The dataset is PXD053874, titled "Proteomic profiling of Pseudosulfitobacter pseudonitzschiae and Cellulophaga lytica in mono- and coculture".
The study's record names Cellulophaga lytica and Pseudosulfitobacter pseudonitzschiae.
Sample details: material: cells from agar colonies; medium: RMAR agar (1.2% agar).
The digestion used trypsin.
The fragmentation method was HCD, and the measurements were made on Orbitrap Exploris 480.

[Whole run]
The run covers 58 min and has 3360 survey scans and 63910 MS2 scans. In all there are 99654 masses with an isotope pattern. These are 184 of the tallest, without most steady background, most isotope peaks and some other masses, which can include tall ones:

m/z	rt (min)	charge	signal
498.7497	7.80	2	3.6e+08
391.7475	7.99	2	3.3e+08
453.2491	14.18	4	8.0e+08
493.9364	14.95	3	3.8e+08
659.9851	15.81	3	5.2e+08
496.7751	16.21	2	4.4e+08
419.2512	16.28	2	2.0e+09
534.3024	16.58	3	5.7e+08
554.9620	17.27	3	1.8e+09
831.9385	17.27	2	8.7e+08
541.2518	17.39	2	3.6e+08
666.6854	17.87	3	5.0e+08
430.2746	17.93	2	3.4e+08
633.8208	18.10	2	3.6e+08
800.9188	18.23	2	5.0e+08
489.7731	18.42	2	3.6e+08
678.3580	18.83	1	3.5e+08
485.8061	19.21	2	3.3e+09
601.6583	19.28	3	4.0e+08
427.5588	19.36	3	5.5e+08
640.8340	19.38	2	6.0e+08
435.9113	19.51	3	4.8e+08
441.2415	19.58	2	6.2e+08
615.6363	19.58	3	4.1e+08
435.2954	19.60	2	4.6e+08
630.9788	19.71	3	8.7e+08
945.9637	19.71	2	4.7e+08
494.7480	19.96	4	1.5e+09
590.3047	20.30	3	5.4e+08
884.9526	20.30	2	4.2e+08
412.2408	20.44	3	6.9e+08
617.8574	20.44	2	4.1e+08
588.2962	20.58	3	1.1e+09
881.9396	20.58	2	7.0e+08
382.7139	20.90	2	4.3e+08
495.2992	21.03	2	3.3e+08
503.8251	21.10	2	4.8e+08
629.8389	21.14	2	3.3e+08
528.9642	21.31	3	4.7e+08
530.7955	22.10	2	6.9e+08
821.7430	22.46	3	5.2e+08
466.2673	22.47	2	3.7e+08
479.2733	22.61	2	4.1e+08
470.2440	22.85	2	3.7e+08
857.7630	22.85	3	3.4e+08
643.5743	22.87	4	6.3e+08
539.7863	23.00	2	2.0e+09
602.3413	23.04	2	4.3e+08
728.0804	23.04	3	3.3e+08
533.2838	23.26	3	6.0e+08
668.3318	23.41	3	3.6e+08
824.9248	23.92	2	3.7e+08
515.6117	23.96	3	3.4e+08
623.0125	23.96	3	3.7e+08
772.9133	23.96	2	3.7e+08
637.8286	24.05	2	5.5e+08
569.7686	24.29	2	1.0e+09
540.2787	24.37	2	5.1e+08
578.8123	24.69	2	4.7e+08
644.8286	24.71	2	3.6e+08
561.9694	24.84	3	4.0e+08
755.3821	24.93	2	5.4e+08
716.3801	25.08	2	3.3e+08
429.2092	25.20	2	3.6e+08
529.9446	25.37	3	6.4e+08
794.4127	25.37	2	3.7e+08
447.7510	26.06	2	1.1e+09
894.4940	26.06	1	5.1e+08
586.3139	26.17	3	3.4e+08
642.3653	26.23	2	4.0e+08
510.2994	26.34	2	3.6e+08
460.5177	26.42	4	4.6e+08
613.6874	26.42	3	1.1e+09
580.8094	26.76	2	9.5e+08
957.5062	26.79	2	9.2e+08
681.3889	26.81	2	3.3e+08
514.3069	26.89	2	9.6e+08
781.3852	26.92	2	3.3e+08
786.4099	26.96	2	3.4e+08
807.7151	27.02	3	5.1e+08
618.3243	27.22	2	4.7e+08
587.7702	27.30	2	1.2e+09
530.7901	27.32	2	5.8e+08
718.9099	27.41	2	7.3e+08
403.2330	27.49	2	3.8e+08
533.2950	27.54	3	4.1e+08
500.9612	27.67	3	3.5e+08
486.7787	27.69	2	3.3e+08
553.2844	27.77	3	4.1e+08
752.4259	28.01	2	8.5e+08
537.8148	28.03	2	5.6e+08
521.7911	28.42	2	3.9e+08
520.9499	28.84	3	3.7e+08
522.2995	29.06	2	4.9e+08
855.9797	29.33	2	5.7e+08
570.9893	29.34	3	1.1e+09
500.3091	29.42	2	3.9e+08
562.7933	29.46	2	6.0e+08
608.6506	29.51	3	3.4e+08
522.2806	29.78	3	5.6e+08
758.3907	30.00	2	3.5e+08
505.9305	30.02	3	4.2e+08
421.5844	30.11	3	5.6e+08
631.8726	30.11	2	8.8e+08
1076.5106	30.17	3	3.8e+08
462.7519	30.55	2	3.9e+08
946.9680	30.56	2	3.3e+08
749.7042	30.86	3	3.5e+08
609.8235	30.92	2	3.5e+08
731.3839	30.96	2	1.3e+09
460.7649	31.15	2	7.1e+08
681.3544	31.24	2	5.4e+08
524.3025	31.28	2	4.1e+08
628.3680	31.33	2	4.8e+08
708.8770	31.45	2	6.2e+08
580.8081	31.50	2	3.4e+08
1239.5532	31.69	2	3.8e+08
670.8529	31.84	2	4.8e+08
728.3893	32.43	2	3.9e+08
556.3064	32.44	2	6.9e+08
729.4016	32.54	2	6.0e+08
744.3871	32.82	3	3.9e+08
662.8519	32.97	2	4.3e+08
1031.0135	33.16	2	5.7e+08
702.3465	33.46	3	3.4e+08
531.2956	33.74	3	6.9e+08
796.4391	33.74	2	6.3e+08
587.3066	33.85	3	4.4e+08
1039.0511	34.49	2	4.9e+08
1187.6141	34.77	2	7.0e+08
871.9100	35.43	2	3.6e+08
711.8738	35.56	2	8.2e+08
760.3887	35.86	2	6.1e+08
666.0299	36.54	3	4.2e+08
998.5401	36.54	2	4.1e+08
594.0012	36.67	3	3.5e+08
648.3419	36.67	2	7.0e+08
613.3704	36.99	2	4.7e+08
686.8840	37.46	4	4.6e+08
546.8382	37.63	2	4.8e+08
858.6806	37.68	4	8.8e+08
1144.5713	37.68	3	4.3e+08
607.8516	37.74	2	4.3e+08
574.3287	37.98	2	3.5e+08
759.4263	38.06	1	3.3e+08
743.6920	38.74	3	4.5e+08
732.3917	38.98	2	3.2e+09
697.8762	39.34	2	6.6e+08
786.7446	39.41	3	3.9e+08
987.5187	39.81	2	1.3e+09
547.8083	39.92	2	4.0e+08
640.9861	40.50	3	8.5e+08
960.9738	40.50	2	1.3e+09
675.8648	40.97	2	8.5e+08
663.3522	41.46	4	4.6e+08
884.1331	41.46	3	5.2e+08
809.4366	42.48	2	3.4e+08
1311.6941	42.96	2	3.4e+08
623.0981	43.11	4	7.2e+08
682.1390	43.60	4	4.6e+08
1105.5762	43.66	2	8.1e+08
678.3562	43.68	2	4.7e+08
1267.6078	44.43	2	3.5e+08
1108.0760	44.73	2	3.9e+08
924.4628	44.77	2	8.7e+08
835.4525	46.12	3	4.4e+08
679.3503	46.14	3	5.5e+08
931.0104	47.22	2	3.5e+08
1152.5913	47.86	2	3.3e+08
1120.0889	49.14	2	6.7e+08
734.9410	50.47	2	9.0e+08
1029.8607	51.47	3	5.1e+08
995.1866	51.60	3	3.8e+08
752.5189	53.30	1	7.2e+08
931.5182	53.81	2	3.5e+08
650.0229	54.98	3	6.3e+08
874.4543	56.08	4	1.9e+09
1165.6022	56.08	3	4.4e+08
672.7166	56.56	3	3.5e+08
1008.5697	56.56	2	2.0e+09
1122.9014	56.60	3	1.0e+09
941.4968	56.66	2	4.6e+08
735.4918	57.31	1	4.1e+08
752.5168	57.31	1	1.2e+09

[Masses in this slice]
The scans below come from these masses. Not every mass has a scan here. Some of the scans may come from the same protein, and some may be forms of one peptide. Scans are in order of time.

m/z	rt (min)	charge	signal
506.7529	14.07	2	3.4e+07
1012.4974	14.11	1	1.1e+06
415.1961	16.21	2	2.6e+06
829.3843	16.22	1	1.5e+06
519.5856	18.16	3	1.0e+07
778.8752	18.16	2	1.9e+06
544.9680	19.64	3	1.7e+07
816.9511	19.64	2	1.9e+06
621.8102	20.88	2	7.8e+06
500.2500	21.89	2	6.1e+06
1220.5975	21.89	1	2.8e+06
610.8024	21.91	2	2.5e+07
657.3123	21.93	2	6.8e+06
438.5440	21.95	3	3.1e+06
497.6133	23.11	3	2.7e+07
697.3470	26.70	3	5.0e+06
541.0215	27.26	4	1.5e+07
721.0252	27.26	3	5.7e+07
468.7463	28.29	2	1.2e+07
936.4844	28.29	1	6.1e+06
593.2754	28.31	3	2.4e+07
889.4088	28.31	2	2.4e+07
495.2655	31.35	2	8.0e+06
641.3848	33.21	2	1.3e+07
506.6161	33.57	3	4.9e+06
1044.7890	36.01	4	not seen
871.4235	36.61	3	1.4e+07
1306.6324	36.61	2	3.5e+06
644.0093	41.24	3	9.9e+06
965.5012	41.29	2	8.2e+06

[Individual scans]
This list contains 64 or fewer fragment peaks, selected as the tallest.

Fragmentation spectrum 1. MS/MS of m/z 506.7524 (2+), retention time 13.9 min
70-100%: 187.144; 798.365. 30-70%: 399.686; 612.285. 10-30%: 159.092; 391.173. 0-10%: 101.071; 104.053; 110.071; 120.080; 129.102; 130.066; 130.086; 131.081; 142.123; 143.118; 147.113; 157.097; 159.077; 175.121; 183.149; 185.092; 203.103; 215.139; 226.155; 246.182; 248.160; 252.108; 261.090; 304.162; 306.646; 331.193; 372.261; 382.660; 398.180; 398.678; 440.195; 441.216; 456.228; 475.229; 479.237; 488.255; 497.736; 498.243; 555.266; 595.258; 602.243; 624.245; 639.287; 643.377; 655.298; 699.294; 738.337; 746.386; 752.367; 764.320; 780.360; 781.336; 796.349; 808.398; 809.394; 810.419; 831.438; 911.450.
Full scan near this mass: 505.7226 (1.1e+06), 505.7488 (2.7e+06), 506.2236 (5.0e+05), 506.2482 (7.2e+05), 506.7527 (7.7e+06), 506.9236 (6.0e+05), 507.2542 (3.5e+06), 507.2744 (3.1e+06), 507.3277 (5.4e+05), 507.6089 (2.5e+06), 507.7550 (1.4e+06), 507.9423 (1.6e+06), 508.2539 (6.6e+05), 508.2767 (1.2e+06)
Best hit: TIWGNHER [very high, 99%]
Source protein: Acetate--CoA ligase (Celly_1908, F0RCN4)
Ion assignments: 175.121 = y1, 304.162 = y2, 555.266 = y4, 612.285 = y5, 306.646 = y5^2, 798.365 = y6, 399.686 = y6^2, 911.450 = y7, 456.228 = y7^2, 215.139 = b2, 595.258 = y5-17, 780.360 = y6-18, 781.336 = y6-17, 391.173 = y6-17^2, 187.144 = a2, 498.243 = parent-17^2, 110.071 = Imm-H, 159.092 = Imm-W
Further peaks fit a co-eluting peptide: NHVQPIGMGVDPKK (3+), giving 147.113 = y1, 252.108 = b2, 372.261 = y3, 479.237 = b4, 643.377 = y6, 831.438 = y8

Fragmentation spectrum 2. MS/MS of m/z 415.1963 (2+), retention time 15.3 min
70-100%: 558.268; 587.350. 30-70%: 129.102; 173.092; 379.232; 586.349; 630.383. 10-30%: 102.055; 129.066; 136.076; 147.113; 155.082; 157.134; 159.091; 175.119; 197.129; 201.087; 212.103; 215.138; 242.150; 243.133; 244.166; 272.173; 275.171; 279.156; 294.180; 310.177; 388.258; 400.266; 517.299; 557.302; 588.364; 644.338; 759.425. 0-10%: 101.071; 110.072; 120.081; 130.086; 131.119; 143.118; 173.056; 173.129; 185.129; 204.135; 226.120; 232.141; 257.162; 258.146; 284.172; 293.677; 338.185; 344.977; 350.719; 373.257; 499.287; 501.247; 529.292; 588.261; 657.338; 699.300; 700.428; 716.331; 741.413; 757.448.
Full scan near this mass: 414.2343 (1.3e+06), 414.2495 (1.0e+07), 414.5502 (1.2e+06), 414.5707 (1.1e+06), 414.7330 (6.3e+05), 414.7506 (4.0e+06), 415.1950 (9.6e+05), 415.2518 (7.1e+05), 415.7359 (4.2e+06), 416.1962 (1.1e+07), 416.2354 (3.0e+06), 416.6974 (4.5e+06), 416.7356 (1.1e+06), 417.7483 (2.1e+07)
Best hit: DGVGYYR [high, 90%]
Source protein: Acetate--CoA ligase (Celly_1908, F0RCN4)
Ion assignments: 175.119 = y1, 338.185 = y2, 501.247 = y3, 558.268 = y4, 657.338 = y5, 173.056 = b2, 136.076 = Imm-Y
Further peaks fit a co-eluting peptide: AEIELQK (2+), giving 147.113 = y1, 201.087 = b2, 275.171 = y2, 388.258 = y3, 517.299 = y4, 630.383 = y5, 759.425 = y6

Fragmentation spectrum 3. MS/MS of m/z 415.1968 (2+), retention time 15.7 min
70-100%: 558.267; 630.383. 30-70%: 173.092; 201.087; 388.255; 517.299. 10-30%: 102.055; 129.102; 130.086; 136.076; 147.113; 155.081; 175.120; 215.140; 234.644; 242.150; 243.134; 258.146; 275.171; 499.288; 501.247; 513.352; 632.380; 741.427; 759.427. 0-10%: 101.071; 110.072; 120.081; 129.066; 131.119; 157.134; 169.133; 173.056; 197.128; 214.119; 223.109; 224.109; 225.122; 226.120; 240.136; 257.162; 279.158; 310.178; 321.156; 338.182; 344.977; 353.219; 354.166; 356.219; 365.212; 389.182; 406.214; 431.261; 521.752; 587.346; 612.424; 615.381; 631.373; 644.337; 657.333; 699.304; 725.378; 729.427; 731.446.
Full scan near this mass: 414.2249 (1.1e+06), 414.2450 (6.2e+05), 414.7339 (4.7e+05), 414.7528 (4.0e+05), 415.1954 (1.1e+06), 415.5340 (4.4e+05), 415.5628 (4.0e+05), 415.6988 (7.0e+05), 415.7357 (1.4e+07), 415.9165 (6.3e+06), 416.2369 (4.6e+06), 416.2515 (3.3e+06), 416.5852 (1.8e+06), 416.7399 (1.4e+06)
The same precursor as scan 2 and at about the same time. The peaks in common include that scan's b2, y1, y2, y3, y4 and y5.
Best hit: DGVGYYR [very high, 99%]
Source protein: Acetate--CoA ligase (Celly_1908, F0RCN4)
Ion assignments: 175.120 = y1, 338.182 = y2, 501.247 = y3, 558.267 = y4, 657.333 = y5, 173.056 = b2, 321.156 = y2-17, 136.076 = Imm-Y
Further peaks fit a co-eluting peptide: AEIELQK (2+), giving 147.113 = y1, 201.087 = b2, 275.171 = y2, 388.255 = y3, 517.299 = y4, 630.383 = y5, 759.427 = y6

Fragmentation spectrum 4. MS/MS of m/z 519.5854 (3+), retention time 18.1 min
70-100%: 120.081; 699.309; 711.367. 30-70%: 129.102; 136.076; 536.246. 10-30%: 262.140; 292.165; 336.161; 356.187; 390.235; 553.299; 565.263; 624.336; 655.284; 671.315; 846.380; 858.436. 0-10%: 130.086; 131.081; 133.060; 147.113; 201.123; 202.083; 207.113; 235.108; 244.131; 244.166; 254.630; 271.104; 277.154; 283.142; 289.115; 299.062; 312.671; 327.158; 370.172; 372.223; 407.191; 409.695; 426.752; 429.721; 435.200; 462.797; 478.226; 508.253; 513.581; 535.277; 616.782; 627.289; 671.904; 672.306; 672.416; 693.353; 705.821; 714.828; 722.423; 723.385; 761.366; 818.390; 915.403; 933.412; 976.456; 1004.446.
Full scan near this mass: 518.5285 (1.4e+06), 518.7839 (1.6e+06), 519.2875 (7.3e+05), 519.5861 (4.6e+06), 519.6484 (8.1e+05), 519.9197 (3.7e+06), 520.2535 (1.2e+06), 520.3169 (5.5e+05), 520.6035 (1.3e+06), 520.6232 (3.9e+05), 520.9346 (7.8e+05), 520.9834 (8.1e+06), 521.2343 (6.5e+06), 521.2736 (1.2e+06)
Best hit: YRDTYFSAYKDK [very high, 99%]
Source protein: Acetate--CoA ligase (Celly_1908, F0RCN4)
Ion assignments: 147.113 = y1, 262.140 = y2, 390.235 = y3, 553.299 = y4, 277.154 = y4^2, 624.336 = y5, 312.671 = y5^2, 711.367 = y6, 356.187 = y6^2, 858.436 = y7, 429.721 = y7^2, 435.200 = b3, 536.246 = b4, 699.309 = b5, 846.380 = b6, 933.412 = b7, 1004.446 = b8, 705.821 = b11^2, 129.102 = y1-18, 130.086 = y1-17, 244.131 = y2-18, 372.223 = y3-18, 693.353 = y6-18, 915.403 = b7-18, 508.253 = a4, 671.315 = a5, 976.456 = a8, 513.581 = parent-18^3, 207.113 = int(FS-28), 235.108 = int(FS), 292.165 = int(YK), 407.191 = int(YKD), 478.226 = int(AYKD), 120.081 = Imm-F, 136.076 = Imm-Y

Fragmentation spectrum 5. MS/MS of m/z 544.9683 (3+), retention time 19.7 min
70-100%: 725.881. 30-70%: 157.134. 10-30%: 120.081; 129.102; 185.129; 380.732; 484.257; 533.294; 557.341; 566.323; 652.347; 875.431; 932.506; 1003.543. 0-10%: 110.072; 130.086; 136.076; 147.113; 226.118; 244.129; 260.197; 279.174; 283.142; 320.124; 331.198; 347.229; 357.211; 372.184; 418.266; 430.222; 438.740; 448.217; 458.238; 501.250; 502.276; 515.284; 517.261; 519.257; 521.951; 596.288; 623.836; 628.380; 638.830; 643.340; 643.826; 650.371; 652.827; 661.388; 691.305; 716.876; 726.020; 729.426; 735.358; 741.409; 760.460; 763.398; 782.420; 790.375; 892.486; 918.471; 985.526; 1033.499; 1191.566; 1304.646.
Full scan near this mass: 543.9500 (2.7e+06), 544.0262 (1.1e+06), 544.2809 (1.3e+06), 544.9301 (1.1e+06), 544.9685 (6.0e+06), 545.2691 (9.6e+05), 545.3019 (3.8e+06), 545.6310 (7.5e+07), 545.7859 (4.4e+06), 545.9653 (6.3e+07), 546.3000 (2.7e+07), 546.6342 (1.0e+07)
Best hit: HKVTQFYTAPTAIR [high, 90%]
Source protein: Acetate--CoA ligase (Celly_1908, F0RCN4)
Ion assignments: 557.341 = y5, 279.174 = y5^2, 628.380 = y6, 729.426 = y7, 892.486 = y8, 741.409 = b6, 110.072 = Imm-H, 120.081 = Imm-F, 136.076 = Imm-Y
Further peaks fit a co-eluting peptide: AIFGDKAGDVKDASLK (3+), giving 147.113 = y1, 185.129 = b2, 260.197 = y2, 347.229 = y3, 418.266 = y4, 533.294 = y5, 661.388 = y6, 760.460 = y7, 875.431 = b9, 932.506 = y9, 1003.543 = y10

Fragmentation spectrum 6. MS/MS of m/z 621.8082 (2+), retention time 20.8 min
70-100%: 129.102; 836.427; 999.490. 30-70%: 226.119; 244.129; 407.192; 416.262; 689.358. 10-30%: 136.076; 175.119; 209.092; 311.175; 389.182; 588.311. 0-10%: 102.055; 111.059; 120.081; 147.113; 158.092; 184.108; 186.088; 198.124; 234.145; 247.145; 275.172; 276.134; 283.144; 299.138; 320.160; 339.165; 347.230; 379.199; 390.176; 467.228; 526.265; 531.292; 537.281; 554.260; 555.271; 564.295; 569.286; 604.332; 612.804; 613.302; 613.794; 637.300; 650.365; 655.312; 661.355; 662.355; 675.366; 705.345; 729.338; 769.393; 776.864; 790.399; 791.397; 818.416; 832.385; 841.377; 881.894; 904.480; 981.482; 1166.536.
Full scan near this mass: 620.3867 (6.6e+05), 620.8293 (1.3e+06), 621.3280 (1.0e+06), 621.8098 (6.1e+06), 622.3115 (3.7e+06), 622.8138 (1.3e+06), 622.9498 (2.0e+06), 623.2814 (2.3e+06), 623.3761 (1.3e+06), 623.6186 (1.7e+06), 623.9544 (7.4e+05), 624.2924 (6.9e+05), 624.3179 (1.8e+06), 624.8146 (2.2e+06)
Best hit: DKYFTGDGALR [very high, 99%]
Source protein: Acetate--CoA ligase (Celly_1908, F0RCN4)
Ion assignments: 175.119 = y1, 416.262 = y4, 531.292 = y5, 588.311 = y6, 689.358 = y7, 836.427 = y8, 999.490 = y9, 564.295 = y10^2, 244.129 = b2, 407.192 = b3, 554.260 = b4, 655.312 = b5, 158.092 = y1-17, 818.416 = y8-18, 981.482 = y9-18, 226.119 = b2-18, 389.182 = b3-18, 637.300 = b5-18, 379.199 = a3, 526.265 = a4, 612.804 = parent-18^2, 613.302 = parent-17^2, 120.081 = Imm-F, 136.076 = Imm-Y

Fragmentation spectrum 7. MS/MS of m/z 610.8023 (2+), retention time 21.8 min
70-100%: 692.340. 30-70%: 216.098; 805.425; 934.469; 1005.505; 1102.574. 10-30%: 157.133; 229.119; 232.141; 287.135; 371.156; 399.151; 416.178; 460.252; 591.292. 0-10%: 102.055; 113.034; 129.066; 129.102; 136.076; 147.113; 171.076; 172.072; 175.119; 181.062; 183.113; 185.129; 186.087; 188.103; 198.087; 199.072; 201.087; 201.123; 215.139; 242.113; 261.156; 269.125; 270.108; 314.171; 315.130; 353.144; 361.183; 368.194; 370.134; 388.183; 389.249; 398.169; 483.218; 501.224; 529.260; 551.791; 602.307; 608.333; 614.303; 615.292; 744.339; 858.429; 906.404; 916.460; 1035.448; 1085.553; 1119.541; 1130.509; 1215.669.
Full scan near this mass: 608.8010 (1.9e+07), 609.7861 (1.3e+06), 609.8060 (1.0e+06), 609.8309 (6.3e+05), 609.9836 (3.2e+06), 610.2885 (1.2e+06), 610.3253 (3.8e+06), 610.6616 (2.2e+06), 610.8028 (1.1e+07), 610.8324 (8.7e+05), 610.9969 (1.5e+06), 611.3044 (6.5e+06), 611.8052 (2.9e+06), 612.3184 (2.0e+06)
Best hit: TNAEITMVEGR [very high, 99%]
Source protein: Acetate--CoA ligase (Celly_1908, F0RCN4)
Ion assignments: 175.119 = y1, 232.141 = y2, 361.183 = y3, 460.252 = y4, 591.292 = y5, 692.340 = y6, 805.425 = y7, 934.469 = y8, 1005.505 = y9, 1119.541 = y10, 216.098 = b2, 287.135 = b3, 416.178 = b4, 529.260 = b5, 916.460 = y8-18, 198.087 = b2-18, 199.072 = b2-17, 269.125 = b3-18, 270.108 = b3-17, 398.169 = b4-18, 399.151 = b4-17, 188.103 = a2, 388.183 = a4, 186.087 = int(NA), 201.087 = int(AE), 201.123 = int(VE-28), 215.139 = int(IT), 229.119 = int(VE), 314.171 = int(AEI), 315.130 = int(NAE), 102.055 = Imm-E

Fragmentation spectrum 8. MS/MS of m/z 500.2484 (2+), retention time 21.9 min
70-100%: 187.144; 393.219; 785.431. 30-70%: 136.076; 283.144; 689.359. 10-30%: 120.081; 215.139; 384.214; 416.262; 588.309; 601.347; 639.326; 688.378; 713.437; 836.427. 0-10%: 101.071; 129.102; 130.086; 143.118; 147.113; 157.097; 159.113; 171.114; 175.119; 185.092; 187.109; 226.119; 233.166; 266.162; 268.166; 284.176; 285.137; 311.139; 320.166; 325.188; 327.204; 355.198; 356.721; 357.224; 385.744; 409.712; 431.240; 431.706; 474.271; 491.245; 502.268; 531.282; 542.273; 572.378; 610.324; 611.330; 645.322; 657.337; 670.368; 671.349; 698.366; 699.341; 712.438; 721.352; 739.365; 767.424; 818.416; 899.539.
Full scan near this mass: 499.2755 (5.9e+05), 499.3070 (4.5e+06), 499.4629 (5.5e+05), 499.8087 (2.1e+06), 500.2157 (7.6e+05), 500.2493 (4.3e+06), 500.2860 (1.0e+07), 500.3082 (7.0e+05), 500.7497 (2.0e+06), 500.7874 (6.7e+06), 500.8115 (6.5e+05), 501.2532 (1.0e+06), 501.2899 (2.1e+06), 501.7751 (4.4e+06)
Relative to scan 6, this peptide measures about 243.12 Da lighter. Recurring here: scan 6's y1, y4, y6, y7 and y8. Shifted by that mass: that scan's b4 to 311.139 (b2 here).
Best hit: YFTGDGALR [very high, 99%]
Source protein: Acetate--CoA ligase (Celly_1908, F0RCN4)
Ion assignments: 175.119 = y1, 416.262 = y4, 588.309 = y6, 689.359 = y7, 836.427 = y8, 311.139 = b2, 671.349 = y7-18, 818.416 = y8-18, 409.712 = y8-18^2, 283.144 = a2, 491.245 = parent-18^2, 120.081 = Imm-F, 136.076 = Imm-Y
Further peaks fit a co-eluting peptide: TIPSGIFHK (2+), giving 147.113 = y1, 215.139 = b2, 431.240 = y3, 601.347 = y5, 688.378 = y6, 785.431 = y7

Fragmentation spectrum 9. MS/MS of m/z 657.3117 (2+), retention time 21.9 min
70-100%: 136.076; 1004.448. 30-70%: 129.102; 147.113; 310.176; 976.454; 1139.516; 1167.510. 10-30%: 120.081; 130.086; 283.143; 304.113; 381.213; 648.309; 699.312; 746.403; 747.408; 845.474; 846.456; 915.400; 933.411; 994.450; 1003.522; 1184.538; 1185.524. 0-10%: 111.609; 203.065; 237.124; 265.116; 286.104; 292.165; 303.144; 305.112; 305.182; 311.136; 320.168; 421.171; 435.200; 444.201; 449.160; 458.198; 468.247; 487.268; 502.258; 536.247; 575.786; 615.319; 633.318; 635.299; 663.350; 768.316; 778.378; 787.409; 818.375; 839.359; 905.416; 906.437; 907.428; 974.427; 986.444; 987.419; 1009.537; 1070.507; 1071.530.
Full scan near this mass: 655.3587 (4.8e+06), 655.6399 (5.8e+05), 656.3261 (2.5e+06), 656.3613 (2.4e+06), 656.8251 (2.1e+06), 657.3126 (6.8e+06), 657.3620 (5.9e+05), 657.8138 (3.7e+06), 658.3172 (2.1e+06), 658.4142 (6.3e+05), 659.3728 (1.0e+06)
Compared with scan 4, this peptide measures about 243.13 Da lighter. Recurring here: scan 4's b3, b4, b5, b7, b8 and y1. Shifted by that mass: scan 4's y4 to 310.176 (y2 here), y5 to 381.213 (y3 here), y6 to 468.247 (y4 here), y7 to 615.319 (y5 here).
Best hit: YRDTYFSAYK [very high, 99%]
Source protein: Acetate--CoA ligase (Celly_1908, F0RCN4)
Ion assignments: 147.113 = y1, 310.176 = y2, 381.213 = y3, 468.247 = y4, 615.319 = y5, 778.378 = y6, 994.450 = y8, 575.786 = y9^2, 320.168 = b2, 435.200 = b3, 536.247 = b4, 699.312 = b5, 933.411 = b7, 1004.448 = b8, 1167.510 = b9, 129.102 = y1-18, 130.086 = y1-17, 292.165 = y2-18, 303.144 = b2-17, 915.400 = b7-18, 986.444 = b8-18, 987.419 = b8-17, 905.416 = a7, 976.454 = a8, 1139.516 = a9, 648.309 = parent-18^2, 237.124 = int(TY-28), 265.116 = int(TY), 120.081 = Imm-F, 136.076 = Imm-Y

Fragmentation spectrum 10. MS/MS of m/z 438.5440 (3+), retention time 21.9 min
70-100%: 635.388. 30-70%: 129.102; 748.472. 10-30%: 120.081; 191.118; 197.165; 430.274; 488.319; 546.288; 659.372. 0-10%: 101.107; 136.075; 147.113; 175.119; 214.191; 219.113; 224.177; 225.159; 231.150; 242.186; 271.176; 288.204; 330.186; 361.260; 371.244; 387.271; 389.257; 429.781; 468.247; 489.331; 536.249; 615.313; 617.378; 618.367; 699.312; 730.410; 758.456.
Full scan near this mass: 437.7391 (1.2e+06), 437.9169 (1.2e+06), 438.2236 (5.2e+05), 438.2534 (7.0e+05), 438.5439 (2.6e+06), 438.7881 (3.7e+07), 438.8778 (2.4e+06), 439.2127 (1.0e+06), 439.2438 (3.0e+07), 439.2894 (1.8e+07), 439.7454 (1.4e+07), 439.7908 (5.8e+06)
Same neutral mass as scan 9, at another charge and at about the same time. Recurring here: that scan's b4, b5, y1, y4 and y5.
Best hit: YRDTYFSAYK [high, 90%]
Source protein: Acetate--CoA ligase (Celly_1908, F0RCN4)
Ion assignments: 147.113 = y1, 468.247 = y4, 615.313 = y5, 536.249 = b4, 699.312 = b5, 129.102 = y1-18, 101.107 = Imm-K, 120.081 = Imm-F, 136.075 = Imm-Y
Further peaks fit a co-eluting peptide: KIFTVLR (2+), giving 175.119 = y1, 242.186 = b2, 288.204 = y2, 387.271 = y3, 389.257 = b3, 488.319 = y4, 635.388 = y5, 748.472 = y6

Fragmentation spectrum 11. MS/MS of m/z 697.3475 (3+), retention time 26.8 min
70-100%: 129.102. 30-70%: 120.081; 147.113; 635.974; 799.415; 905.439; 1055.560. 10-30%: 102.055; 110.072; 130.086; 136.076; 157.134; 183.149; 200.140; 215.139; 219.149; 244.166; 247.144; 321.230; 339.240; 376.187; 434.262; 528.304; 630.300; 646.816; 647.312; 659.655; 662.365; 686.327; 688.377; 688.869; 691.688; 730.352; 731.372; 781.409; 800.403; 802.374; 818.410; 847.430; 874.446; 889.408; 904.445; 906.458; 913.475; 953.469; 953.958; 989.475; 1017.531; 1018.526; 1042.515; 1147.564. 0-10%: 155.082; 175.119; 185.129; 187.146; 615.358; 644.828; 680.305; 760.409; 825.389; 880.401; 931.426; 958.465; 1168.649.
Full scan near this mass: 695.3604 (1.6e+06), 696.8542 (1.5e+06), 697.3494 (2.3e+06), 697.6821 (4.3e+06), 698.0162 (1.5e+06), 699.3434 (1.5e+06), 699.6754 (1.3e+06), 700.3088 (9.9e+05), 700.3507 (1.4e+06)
Best hit: LAKENMDFVENHDLSSLK [high, 90%]
Source protein: Acetate--CoA ligase (Celly_1908, F0RCN4)
Ion assignments: 147.113 = y1, 434.262 = y4, 662.365 = y6, 913.475 = y8, 1042.515 = y9, 644.828 = y11^2, 889.408 = y15^2, 635.974 = y16^3, 659.655 = y17^3, 185.129 = b2, 802.374 = b7, 129.102 = y1-18, 130.086 = y1-17, 781.409 = y7-18, 880.401 = y15-18^2, 931.426 = b8-18, 157.134 = a2, 376.187 = int(FVE), 102.055 = Imm-E, 110.072 = Imm-H, 120.081 = Imm-F

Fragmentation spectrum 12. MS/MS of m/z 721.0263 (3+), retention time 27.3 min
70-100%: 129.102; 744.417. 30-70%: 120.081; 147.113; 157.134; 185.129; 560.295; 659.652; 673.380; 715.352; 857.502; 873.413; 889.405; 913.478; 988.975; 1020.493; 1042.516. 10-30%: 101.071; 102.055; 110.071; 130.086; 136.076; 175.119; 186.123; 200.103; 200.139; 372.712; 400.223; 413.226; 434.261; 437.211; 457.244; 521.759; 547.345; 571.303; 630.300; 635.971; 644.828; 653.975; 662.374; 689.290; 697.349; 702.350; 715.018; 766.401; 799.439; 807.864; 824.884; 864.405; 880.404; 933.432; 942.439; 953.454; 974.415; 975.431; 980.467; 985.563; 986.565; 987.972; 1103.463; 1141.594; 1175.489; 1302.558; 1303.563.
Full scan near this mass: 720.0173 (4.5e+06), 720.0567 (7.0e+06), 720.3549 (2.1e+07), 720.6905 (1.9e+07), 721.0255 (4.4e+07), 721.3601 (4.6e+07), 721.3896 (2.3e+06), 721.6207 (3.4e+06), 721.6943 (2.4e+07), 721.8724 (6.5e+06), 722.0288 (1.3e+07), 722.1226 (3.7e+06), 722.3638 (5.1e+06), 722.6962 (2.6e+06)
Against scan 11, this peptide measures about 71.04 Da heavier. Shared peaks include that scan's y4, y6, y8, y9, y11^2, y15^2, y16^3 and y17^3. Moved by the same mass: scan 11's b7 to 873.413 (b8 here).
Best hit: ALAKENMDFVENHDLSSLK [very high, 99%]
Source protein: Acetate--CoA ligase (Celly_1908, F0RCN4)
Ion assignments: 147.113 = y1, 434.261 = y4, 547.345 = y5, 662.374 = y6, 799.439 = y7, 400.223 = y7^2, 913.478 = y8, 457.244 = y8^2, 1042.516 = y9, 521.759 = y9^2, 1141.594 = y10, 571.303 = y10^2, 644.828 = y11^2, 702.350 = y12^2, 824.884 = y14^2, 889.405 = y15^2, 953.454 = y16^2, 635.971 = y16^3, 988.975 = y17^2, 659.652 = y17^3, 697.349 = y18^3, 185.129 = b2, 873.413 = b8, 437.211 = b8^2, 1020.493 = b9, 807.864 = b14^2, 864.405 = b15^2, 129.102 = y1-18, 130.086 = y1-17, 880.404 = y15-18^2, 980.467 = y17-17^2, 942.439 = b17-18^2, 157.134 = a2, 715.018 = parent-18^3, 715.352 = parent-17^3, 200.139 = int(AK), 102.055 = Imm-E, 110.071 = Imm-H, 120.081 = Imm-F

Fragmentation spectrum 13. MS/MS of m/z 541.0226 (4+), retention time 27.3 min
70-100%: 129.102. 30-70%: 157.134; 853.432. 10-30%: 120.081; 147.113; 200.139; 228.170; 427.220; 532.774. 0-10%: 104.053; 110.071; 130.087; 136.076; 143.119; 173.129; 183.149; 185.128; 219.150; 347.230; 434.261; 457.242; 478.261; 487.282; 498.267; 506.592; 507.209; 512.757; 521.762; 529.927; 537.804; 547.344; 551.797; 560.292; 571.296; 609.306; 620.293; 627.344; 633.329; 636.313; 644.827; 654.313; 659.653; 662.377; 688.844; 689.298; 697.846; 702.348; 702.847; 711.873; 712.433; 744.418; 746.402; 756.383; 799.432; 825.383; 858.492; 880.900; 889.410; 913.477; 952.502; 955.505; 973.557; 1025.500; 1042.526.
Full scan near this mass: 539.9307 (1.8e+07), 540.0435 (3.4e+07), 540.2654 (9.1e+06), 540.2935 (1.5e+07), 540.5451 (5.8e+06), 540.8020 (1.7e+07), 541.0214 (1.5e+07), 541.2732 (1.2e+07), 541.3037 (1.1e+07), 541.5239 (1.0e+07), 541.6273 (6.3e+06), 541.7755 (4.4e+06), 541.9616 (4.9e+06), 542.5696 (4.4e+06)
The same neutral mass as scan 12, at another charge and at about the same time. The peaks in common include scan 12's y8^2, y9, y9^2, y10^2, y11^2, y12^2, y15^2 and y17^3.
Best hit: ALAKENMDFVENHDLSSLK [very high, 99%]
Source protein: Acetate--CoA ligase (Celly_1908, F0RCN4)
Ion assignments: 147.113 = y1, 347.230 = y3, 434.261 = y4, 547.344 = y5, 662.377 = y6, 799.432 = y7, 913.477 = y8, 457.242 = y8^2, 1042.526 = y9, 521.762 = y9^2, 571.296 = y10^2, 644.827 = y11^2, 702.348 = y12^2, 889.410 = y15^2, 659.653 = y17^3, 185.128 = b2, 627.344 = b6, 129.102 = y1-18, 130.087 = y1-17, 1025.500 = y9-17, 512.757 = y9-18^2, 636.313 = y11-17^2, 880.900 = y15-17^2, 157.134 = a2, 228.170 = a3, 104.053 = Imm-M, 110.071 = Imm-H, 120.081 = Imm-F, 702.847 = y12^2 iso1

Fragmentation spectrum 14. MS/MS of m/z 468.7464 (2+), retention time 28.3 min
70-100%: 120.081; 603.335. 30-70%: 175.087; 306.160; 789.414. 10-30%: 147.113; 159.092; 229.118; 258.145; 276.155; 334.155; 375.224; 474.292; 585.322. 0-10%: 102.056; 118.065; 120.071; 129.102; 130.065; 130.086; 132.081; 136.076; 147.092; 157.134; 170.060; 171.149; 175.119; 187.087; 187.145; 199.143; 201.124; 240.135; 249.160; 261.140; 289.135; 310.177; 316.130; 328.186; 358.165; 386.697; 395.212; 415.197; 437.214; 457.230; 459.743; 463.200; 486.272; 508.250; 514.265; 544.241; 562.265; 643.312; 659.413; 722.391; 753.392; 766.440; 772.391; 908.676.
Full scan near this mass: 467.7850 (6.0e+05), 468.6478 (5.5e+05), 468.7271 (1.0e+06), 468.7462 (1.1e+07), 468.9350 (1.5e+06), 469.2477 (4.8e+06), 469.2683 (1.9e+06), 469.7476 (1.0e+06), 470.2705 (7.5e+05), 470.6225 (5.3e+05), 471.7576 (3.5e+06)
Best hit: FWEVVEK [very high, 99%]
Source protein: Acetate--CoA ligase (Celly_1908, F0RCN4)
Ion assignments: 147.113 = y1, 276.155 = y2, 375.224 = y3, 474.292 = y4, 603.335 = y5, 789.414 = y6, 395.212 = y6^2, 334.155 = b2, 463.200 = b3, 562.265 = b4, 129.102 = y1-18, 130.086 = y1-17, 258.145 = y2-18, 585.322 = y5-18, 772.391 = y6-17, 386.697 = y6-17^2, 306.160 = a2, 459.743 = parent-18^2, 171.149 = int(VV-28), 199.143 = int(VV), 201.124 = int(EV-28), 229.118 = int(EV), 310.177 = int(EVV-18), 316.130 = int(WE), 328.186 = int(EVV), 415.197 = int(WEV), 457.230 = int(EVVE), 514.265 = int(WEVV), 102.056 = Imm-E, 120.081 = Imm-F, 159.092 = Imm-W

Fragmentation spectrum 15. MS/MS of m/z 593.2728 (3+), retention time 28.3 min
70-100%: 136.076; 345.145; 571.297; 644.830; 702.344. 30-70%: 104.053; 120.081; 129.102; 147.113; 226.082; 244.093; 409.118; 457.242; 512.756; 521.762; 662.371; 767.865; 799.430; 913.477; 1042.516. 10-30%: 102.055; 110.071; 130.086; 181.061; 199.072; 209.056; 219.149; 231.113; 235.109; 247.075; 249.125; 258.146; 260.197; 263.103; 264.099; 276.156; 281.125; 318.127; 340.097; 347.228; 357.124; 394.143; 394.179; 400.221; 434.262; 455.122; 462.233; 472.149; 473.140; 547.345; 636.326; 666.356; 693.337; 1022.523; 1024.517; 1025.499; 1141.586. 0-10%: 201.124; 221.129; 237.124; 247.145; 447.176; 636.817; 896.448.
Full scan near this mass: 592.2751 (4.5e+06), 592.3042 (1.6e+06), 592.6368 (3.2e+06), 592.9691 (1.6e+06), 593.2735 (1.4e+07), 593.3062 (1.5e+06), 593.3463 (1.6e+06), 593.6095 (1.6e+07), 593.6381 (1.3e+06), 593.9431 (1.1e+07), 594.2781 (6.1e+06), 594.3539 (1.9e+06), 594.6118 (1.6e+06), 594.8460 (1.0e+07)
Relative to scan 11, the neutral mass is about 312.22 Da lighter. Shared peaks include scan 11's y1, y4, y6, y8, y9 and y11^2.
Best hit: ENMDFVENHDLSSLK [very high, 99%]
Source protein: Acetate--CoA ligase (Celly_1908, F0RCN4)
Ion assignments: 147.113 = y1, 260.197 = y2, 347.228 = y3, 434.262 = y4, 547.345 = y5, 662.371 = y6, 799.430 = y7, 400.221 = y7^2, 913.477 = y8, 457.242 = y8^2, 1042.516 = y9, 521.762 = y9^2, 1141.586 = y10, 571.297 = y10^2, 644.830 = y11^2, 702.344 = y12^2, 767.865 = y13^2, 244.093 = b2, 129.102 = y1-18, 130.086 = y1-17, 896.448 = y8-17, 1025.499 = y9-17, 512.756 = y9-18^2, 693.337 = y12-18^2, 226.082 = b2-18, 357.124 = b3-18, 472.149 = b4-18, 102.055 = a1, 201.124 = int(LS), 219.149 = int(FV-28), 235.109 = int(DF-28), 247.075 = int(MD), 247.145 = int(FV), 263.103 = int(DF), 394.143 = int(MDF), 104.053 = Imm-M, 110.071 = Imm-H, 120.081 = Imm-F

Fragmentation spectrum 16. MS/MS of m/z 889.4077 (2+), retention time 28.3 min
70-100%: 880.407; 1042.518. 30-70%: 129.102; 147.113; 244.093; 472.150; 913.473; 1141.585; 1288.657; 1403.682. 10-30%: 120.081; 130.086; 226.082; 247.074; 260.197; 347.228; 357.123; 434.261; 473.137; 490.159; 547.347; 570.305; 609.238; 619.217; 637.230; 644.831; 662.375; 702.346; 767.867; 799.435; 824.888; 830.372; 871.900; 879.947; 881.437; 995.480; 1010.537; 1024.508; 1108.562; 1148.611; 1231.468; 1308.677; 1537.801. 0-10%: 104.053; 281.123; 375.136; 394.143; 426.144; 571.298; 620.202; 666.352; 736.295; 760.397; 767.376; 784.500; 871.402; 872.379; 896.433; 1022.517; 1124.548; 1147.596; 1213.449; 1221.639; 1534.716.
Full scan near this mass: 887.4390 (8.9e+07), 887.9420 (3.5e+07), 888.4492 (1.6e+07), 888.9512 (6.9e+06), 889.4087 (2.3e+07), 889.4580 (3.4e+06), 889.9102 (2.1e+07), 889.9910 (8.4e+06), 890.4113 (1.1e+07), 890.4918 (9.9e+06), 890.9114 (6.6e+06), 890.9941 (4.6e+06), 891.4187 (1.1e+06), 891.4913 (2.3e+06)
The same neutral mass as scan 15, in a different charge state and at about the same time. Recurring here: that scan's y7, y8, y9, y10, y10^2, y11^2, y12^2 and y13^2.
Best hit: ENMDFVENHDLSSLK [very high, 99%]
Source protein: Acetate--CoA ligase (Celly_1908, F0RCN4)
Ion assignments: 147.113 = y1, 260.197 = y2, 347.228 = y3, 434.261 = y4, 547.347 = y5, 662.375 = y6, 799.435 = y7, 913.473 = y8, 1042.518 = y9, 1141.585 = y10, 571.298 = y10^2, 1288.657 = y11, 644.831 = y11^2, 1403.682 = y12, 702.346 = y12^2, 1534.716 = y13, 767.867 = y13^2, 824.888 = y14^2, 244.093 = b2, 375.136 = b3, 490.159 = b4, 637.230 = b5, 736.295 = b6, 1231.468 = b10, 129.102 = y1-18, 130.086 = y1-17, 1024.508 = y9-18, 1124.548 = y10-17, 226.082 = b2-18, 357.123 = b3-18, 472.150 = b4-18, 473.137 = b4-17, 619.217 = b5-18, 620.202 = b5-17, 1213.449 = b10-18, 609.238 = a5, 880.407 = parent-18^2, 247.074 = int(MD), 394.143 = int(MDF), 104.053 = Imm-M, 120.081 = Imm-F
Further peaks fit a co-eluting peptide: KITQSLINNTENYLK (2+), giving 881.437 = y7, 995.480 = y8, 1108.562 = y9, 1308.677 = y11

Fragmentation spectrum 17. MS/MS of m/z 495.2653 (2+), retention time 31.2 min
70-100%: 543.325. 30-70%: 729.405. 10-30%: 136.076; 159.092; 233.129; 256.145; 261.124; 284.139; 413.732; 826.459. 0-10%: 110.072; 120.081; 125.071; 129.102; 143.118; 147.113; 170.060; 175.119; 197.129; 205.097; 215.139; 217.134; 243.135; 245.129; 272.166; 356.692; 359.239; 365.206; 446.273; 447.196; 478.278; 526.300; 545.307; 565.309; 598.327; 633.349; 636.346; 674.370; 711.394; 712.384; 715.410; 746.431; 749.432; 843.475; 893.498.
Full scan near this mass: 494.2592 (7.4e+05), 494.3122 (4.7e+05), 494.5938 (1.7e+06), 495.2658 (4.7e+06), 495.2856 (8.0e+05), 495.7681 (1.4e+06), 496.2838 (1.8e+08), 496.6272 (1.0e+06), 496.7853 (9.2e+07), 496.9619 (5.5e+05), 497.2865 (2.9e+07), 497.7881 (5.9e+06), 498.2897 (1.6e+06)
Best hit: YPWPSIAR [very high, 99%]
Source protein: Acetate--CoA ligase (Celly_1908, F0RCN4)
Ion assignments: 175.119 = y1, 359.239 = y3, 446.273 = y4, 543.325 = y5, 272.166 = y5^2, 729.405 = y6, 365.206 = y6^2, 826.459 = y7, 413.732 = y7^2, 261.124 = b2, 526.300 = y5-17, 711.394 = y6-18, 712.384 = y6-17, 356.692 = y6-17^2, 233.129 = a2, 256.145 = int(PW-28), 284.139 = int(PW), 136.076 = Imm-Y, 159.092 = Imm-W

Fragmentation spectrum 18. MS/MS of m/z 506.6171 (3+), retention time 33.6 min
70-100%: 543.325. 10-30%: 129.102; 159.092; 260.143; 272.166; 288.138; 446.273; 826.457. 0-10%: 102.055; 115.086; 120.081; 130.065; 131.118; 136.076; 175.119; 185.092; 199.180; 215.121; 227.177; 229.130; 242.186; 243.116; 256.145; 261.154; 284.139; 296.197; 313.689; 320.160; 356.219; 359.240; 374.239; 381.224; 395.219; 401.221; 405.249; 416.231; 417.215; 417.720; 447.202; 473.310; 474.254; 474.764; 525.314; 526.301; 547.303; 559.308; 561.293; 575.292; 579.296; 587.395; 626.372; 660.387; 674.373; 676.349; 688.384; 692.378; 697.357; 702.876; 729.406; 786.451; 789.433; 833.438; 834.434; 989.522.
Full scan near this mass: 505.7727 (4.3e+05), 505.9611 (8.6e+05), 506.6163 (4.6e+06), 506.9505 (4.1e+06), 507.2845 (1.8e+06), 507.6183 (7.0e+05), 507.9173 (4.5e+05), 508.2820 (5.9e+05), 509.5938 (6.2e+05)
Compared with scan 17, the neutral mass is about 528.31 Da heavier. Recurring here: that scan's y1, y3, y4, y5, y5^2, y6 and y7. Moved by the same mass: that scan's b2 to 789.433 (b6 here).
Best hit: LC[+71.0371]IKYPWPSIAR [high, 90%]
Source protein: Acetate--CoA ligase (Celly_1908, F0RCN4)
Ion assignments: 175.119 = y1, 359.240 = y3, 446.273 = y4, 543.325 = y5, 272.166 = y5^2, 729.406 = y6, 826.457 = y7, 989.522 = y8, 559.308 = y9^2, 702.876 = y11^2, 288.138 = b2, 401.221 = b3, 692.378 = b5, 789.433 = b6, 395.219 = b6^2, 229.130 = y2-17, 525.314 = y5-18, 526.301 = y5-17, 674.373 = b5-18, 260.143 = a2, 185.092 = int(PS), 242.186 = int(IK), 256.145 = int(PW-28), 284.139 = int(PW), 405.249 = int(IKY), 416.231 = int(C[+71.0371]IK), 447.202 = int(YPW), 579.296 = int(C[+71.0371]IKY), 136.076 = Imm-Y, 159.092 = Imm-W

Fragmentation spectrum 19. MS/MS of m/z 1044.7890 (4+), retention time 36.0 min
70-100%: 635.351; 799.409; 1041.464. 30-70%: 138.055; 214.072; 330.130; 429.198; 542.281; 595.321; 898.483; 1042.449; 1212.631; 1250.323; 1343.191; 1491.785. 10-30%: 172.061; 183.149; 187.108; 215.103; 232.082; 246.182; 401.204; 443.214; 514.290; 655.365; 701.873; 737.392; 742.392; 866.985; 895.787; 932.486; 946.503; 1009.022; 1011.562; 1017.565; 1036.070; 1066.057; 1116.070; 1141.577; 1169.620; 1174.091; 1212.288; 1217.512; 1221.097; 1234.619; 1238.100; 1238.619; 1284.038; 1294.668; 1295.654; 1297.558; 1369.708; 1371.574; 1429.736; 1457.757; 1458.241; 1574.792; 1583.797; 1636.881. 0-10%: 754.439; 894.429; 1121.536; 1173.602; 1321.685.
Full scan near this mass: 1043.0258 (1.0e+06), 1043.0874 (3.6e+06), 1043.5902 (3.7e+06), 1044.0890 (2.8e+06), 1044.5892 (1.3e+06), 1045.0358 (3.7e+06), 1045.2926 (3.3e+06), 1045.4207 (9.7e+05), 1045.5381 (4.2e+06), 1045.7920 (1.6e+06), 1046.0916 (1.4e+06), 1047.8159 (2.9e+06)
Best hit: VDDVIIVSGHNLGTAPIEDTINEHPAVAESAIVGFPHDVK [very high, 99%]
Source protein: Acetate--CoA ligase (Celly_1908, F0RCN4)
Ion assignments: 246.182 = y2, 595.321 = y5, 742.392 = y6, 799.409 = y7, 1011.562 = y9, 1169.620 = y11, 1369.708 = y13, 1636.881 = y16, 1009.022 = y19^2, 1116.070 = y21^2, 1173.602 = y22^2, 1238.100 = y23^2, 1294.668 = y24^2, 1343.191 = y25^2, 895.787 = y25^3, 1457.757 = y28^2, 1141.577 = y33^3, 1212.288 = y35^3, 215.103 = b2, 330.130 = b3, 429.198 = b4, 542.281 = b5, 655.365 = b6, 754.439 = b7, 898.483 = b9, 1491.785 = b15, 701.873 = b14-18^2, 737.392 = b15-18^2, 1574.792 = b31-17^2, 187.108 = a2, 401.204 = a4, 514.290 = a5, 443.214 = int(DDVI), 1212.631 = y35^3 iso1

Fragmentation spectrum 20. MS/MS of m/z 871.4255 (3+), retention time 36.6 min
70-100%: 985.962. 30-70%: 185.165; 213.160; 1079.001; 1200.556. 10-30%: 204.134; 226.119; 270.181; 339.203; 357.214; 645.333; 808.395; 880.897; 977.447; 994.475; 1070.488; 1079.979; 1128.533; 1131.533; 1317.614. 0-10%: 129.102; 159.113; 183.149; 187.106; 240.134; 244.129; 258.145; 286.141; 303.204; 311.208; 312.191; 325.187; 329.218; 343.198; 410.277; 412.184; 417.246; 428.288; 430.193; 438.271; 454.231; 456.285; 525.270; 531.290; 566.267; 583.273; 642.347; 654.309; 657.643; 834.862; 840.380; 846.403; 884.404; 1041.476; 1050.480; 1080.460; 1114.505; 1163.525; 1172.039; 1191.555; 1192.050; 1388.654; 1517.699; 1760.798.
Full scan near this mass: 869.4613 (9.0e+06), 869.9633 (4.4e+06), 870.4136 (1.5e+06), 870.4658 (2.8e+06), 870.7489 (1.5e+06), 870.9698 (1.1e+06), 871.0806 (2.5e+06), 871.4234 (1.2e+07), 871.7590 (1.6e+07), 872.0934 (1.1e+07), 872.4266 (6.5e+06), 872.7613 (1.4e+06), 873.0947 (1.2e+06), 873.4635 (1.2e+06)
Best hit: VLGSVGEPINEEAWHWYNNNVGK [very high, 99%]
Source protein: Acetate--CoA ligase (Celly_1908, F0RCN4)
Ion assignments: 204.134 = y2, 303.204 = y3, 417.246 = y4, 531.290 = y5, 645.333 = y6, 808.395 = y7, 994.475 = y8, 1131.533 = y9, 566.267 = y9^2, 1317.614 = y10, 1388.654 = y11, 1517.699 = y12, 880.897 = y14^2, 985.962 = y16^2, 1050.480 = y17^2, 1079.001 = y18^2, 1128.533 = y19^2, 1172.039 = y20^2, 1200.556 = y21^2, 213.160 = b2, 270.181 = b3, 357.214 = b4, 456.285 = b5, 642.347 = b7, 129.102 = y1-18, 187.106 = y2-17, 977.447 = y8-17, 1114.505 = y9-17, 1070.488 = y18-17^2, 1163.525 = y20-17^2, 1191.555 = y21-18^2, 1192.050 = y21-17^2, 339.203 = b4-18, 438.271 = b5-18, 185.165 = a2, 329.218 = a4, 428.288 = a5, 226.119 = int(GSV-18), 240.134 = int(LGS-18), 244.129 = int(GSV), 258.145 = int(LGS), 286.141 = int(VGE), 325.187 = int(PIN), 454.231 = int(EPIN), 583.273 = int(PINEE), 654.309 = int(PINEEA)

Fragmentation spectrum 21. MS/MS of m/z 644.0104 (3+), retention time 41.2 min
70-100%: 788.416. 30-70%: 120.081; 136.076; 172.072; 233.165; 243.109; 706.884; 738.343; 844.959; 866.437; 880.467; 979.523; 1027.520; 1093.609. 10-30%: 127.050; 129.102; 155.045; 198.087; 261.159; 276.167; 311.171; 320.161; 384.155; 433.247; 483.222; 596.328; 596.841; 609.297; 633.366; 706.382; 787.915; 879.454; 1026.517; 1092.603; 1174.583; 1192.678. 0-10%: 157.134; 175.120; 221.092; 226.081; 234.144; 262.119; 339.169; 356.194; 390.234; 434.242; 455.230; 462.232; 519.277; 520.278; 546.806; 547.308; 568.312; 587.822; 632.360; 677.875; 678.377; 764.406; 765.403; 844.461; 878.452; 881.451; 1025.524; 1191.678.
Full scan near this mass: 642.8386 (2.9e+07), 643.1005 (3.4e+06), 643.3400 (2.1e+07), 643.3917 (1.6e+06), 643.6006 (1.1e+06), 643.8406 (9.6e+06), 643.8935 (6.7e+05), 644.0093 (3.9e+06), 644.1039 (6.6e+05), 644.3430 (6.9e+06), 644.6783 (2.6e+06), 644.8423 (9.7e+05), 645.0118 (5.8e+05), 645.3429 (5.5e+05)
Best hit: GNALYGYVILKEFGETR [very high, 99%]
Source protein: Acetate--CoA ligase (Celly_1908, F0RCN4)
Ion assignments: 175.120 = y1, 276.167 = y2, 462.232 = y4, 609.297 = y5, 738.343 = y6, 866.437 = y7, 979.523 = y8, 1092.603 = y9, 546.806 = y9^2, 1191.678 = y10, 677.875 = y11^2, 706.382 = y12^2, 787.915 = y13^2, 844.461 = y14^2, 172.072 = b2, 243.109 = b3, 356.194 = b4, 1192.678 = b11, 596.841 = b11^2, 878.452 = b16^2, 587.822 = y10-17^2, 155.045 = b2-17, 226.081 = b3-17, 339.169 = b4-17, 221.092 = int(YG), 320.161 = int(GYV), 384.155 = int(YGY), 433.247 = int(GYVI), 483.222 = int(YGYV), 120.081 = Imm-F, 136.076 = Imm-Y, 547.308 = y9^2 iso1

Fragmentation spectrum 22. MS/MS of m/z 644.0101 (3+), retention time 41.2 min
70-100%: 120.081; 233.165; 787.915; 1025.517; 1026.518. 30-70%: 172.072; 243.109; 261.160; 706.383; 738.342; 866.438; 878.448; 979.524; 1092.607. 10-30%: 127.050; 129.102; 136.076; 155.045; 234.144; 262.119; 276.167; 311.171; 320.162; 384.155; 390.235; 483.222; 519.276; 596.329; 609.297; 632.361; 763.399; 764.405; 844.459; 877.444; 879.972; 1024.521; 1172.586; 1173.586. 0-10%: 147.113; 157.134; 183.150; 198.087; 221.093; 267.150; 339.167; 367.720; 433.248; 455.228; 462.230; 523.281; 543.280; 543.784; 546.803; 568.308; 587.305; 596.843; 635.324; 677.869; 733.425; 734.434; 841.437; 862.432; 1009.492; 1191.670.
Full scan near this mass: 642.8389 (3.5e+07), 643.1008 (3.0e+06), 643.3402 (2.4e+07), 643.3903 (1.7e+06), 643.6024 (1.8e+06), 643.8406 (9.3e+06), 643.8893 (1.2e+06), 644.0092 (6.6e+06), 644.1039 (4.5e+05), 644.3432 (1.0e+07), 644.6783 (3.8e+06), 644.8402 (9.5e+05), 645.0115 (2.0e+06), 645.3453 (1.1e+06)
Same precursor as scan 21 and at about the same time. Recurring here: that scan's y8, y9, y9^2, y10, y11^2, y12^2, y13^2 and y14^2.
Best hit: GNALYGYVILKEFGETR [very high, 99%]
Source protein: Acetate--CoA ligase (Celly_1908, F0RCN4)
Ion assignments: 276.167 = y2, 462.230 = y4, 609.297 = y5, 738.342 = y6, 866.438 = y7, 979.524 = y8, 1092.607 = y9, 546.803 = y9^2, 1191.670 = y10, 596.329 = y10^2, 677.869 = y11^2, 706.383 = y12^2, 787.915 = y13^2, 844.459 = y14^2, 879.972 = y15^2, 172.072 = b2, 243.109 = b3, 596.843 = b11^2, 763.399 = b14^2, 878.448 = b16^2, 155.045 = b2-17, 339.167 = b4-17, 221.093 = int(YG), 320.162 = int(GYV), 384.155 = int(YGY), 433.248 = int(GYVI), 483.222 = int(YGYV), 120.081 = Imm-F, 136.076 = Imm-Y

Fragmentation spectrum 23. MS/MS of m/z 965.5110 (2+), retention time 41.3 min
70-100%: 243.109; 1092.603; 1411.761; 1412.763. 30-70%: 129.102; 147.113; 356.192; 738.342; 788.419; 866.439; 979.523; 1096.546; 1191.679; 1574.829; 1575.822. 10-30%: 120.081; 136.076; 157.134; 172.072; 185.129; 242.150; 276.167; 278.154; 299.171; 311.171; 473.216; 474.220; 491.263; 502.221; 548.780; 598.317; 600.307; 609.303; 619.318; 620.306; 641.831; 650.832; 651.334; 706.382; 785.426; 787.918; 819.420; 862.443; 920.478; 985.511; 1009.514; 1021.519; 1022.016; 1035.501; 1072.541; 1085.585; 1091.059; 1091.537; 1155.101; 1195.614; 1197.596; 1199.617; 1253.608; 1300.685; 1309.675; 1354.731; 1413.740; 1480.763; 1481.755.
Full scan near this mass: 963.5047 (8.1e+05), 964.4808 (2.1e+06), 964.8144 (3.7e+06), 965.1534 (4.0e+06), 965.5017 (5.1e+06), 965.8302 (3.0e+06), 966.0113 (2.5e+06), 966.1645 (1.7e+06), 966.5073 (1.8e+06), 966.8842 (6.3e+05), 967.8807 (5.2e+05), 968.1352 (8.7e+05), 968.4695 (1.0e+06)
Same neutral mass as scan 22, at another charge and at about the same time. Shared peaks include scan 22's y5, y6, y7, y8, y9, y10, y12^2 and y13^2.
Best hit: GNALYGYVILKEFGETR [very high, 99%]
Source protein: Acetate--CoA ligase (Celly_1908, F0RCN4)
Ion assignments: 276.167 = y2, 609.303 = y5, 738.342 = y6, 866.439 = y7, 979.523 = y8, 1092.603 = y9, 1191.679 = y10, 1354.731 = y11, 1411.761 = y12, 706.382 = y12^2, 1574.829 = y13, 787.918 = y13^2, 172.072 = b2, 243.109 = b3, 356.192 = b4, 819.420 = b15-17^2, 157.134 = int(AL-28), 185.129 = int(AL), 299.171 = int(NAL), 120.081 = Imm-F, 136.076 = Imm-Y, 788.419 = y13^2 iso1, 1412.763 = y12 iso1, 1575.822 = y13 iso1

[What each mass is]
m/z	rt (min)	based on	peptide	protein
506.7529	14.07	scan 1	TIWGNHER	Acetate--CoA ligase (F0RCN4)
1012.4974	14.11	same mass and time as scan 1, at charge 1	TIWGNHER	Acetate--CoA ligase (F0RCN4)
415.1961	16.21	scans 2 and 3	DGVGYYR	Acetate--CoA ligase (F0RCN4)
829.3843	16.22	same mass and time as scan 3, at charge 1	DGVGYYR	Acetate--CoA ligase (F0RCN4)
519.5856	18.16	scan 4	YRDTYFSAYKDK	Acetate--CoA ligase (F0RCN4)
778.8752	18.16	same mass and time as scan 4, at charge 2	YRDTYFSAYKDK	Acetate--CoA ligase (F0RCN4)
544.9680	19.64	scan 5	HKVTQFYTAPTAIR	Acetate--CoA ligase (F0RCN4)
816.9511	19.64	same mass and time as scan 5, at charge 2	HKVTQFYTAPTAIR	Acetate--CoA ligase (F0RCN4)
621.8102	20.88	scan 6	DKYFTGDGALR	Acetate--CoA ligase (F0RCN4)
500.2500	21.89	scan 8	YFTGDGALR	Acetate--CoA ligase (F0RCN4)
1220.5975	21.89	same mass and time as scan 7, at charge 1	TNAEITMVEGR	Acetate--CoA ligase (F0RCN4)
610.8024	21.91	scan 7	TNAEITMVEGR	Acetate--CoA ligase (F0RCN4)
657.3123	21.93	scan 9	YRDTYFSAYK	Acetate--CoA ligase (F0RCN4)
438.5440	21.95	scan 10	YRDTYFSAYK	Acetate--CoA ligase (F0RCN4)
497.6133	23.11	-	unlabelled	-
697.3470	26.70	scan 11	LAKENMDFVENHDLSSLK	Acetate--CoA ligase (F0RCN4)
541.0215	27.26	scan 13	ALAKENMDFVENHDLSSLK	Acetate--CoA ligase (F0RCN4)
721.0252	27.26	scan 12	ALAKENMDFVENHDLSSLK	Acetate--CoA ligase (F0RCN4)
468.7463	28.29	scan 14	FWEVVEK	Acetate--CoA ligase (F0RCN4)
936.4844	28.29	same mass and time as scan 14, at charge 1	FWEVVEK	Acetate--CoA ligase (F0RCN4)
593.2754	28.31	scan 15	ENMDFVENHDLSSLK	Acetate--CoA ligase (F0RCN4)
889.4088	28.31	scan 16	ENMDFVENHDLSSLK	Acetate--CoA ligase (F0RCN4)
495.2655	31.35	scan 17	YPWPSIAR	Acetate--CoA ligase (F0RCN4)
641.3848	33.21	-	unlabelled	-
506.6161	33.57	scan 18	LC[+71.0371]IKYPWPSIAR	Acetate--CoA ligase (F0RCN4)
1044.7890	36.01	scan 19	VDDVIIVSGHNLGTAPIEDTINEHPAVAESAIVGFPHDVK	Acetate--CoA ligase (F0RCN4)
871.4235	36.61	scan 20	VLGSVGEPINEEAWHWYNNNVGK	Acetate--CoA ligase (F0RCN4)
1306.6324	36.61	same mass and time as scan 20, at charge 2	VLGSVGEPINEEAWHWYNNNVGK	Acetate--CoA ligase (F0RCN4)
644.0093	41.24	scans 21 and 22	GNALYGYVILKEFGETR	Acetate--CoA ligase (F0RCN4)
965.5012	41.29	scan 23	GNALYGYVILKEFGETR	Acetate--CoA ligase (F0RCN4)

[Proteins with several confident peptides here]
- Scans 1, 2, 3, 4, 5, 6, 7, 8, 9, 10, 11, 12, 13, 14, 15, 16, 17, 18, 19, 20, 21, 22 and 23: 17 peptides of Acetate--CoA ligase (Celly_1908, F0RCN4). These scans cover residues 209-219, 328-390, 451-498 and 503-559 of its 635 residues.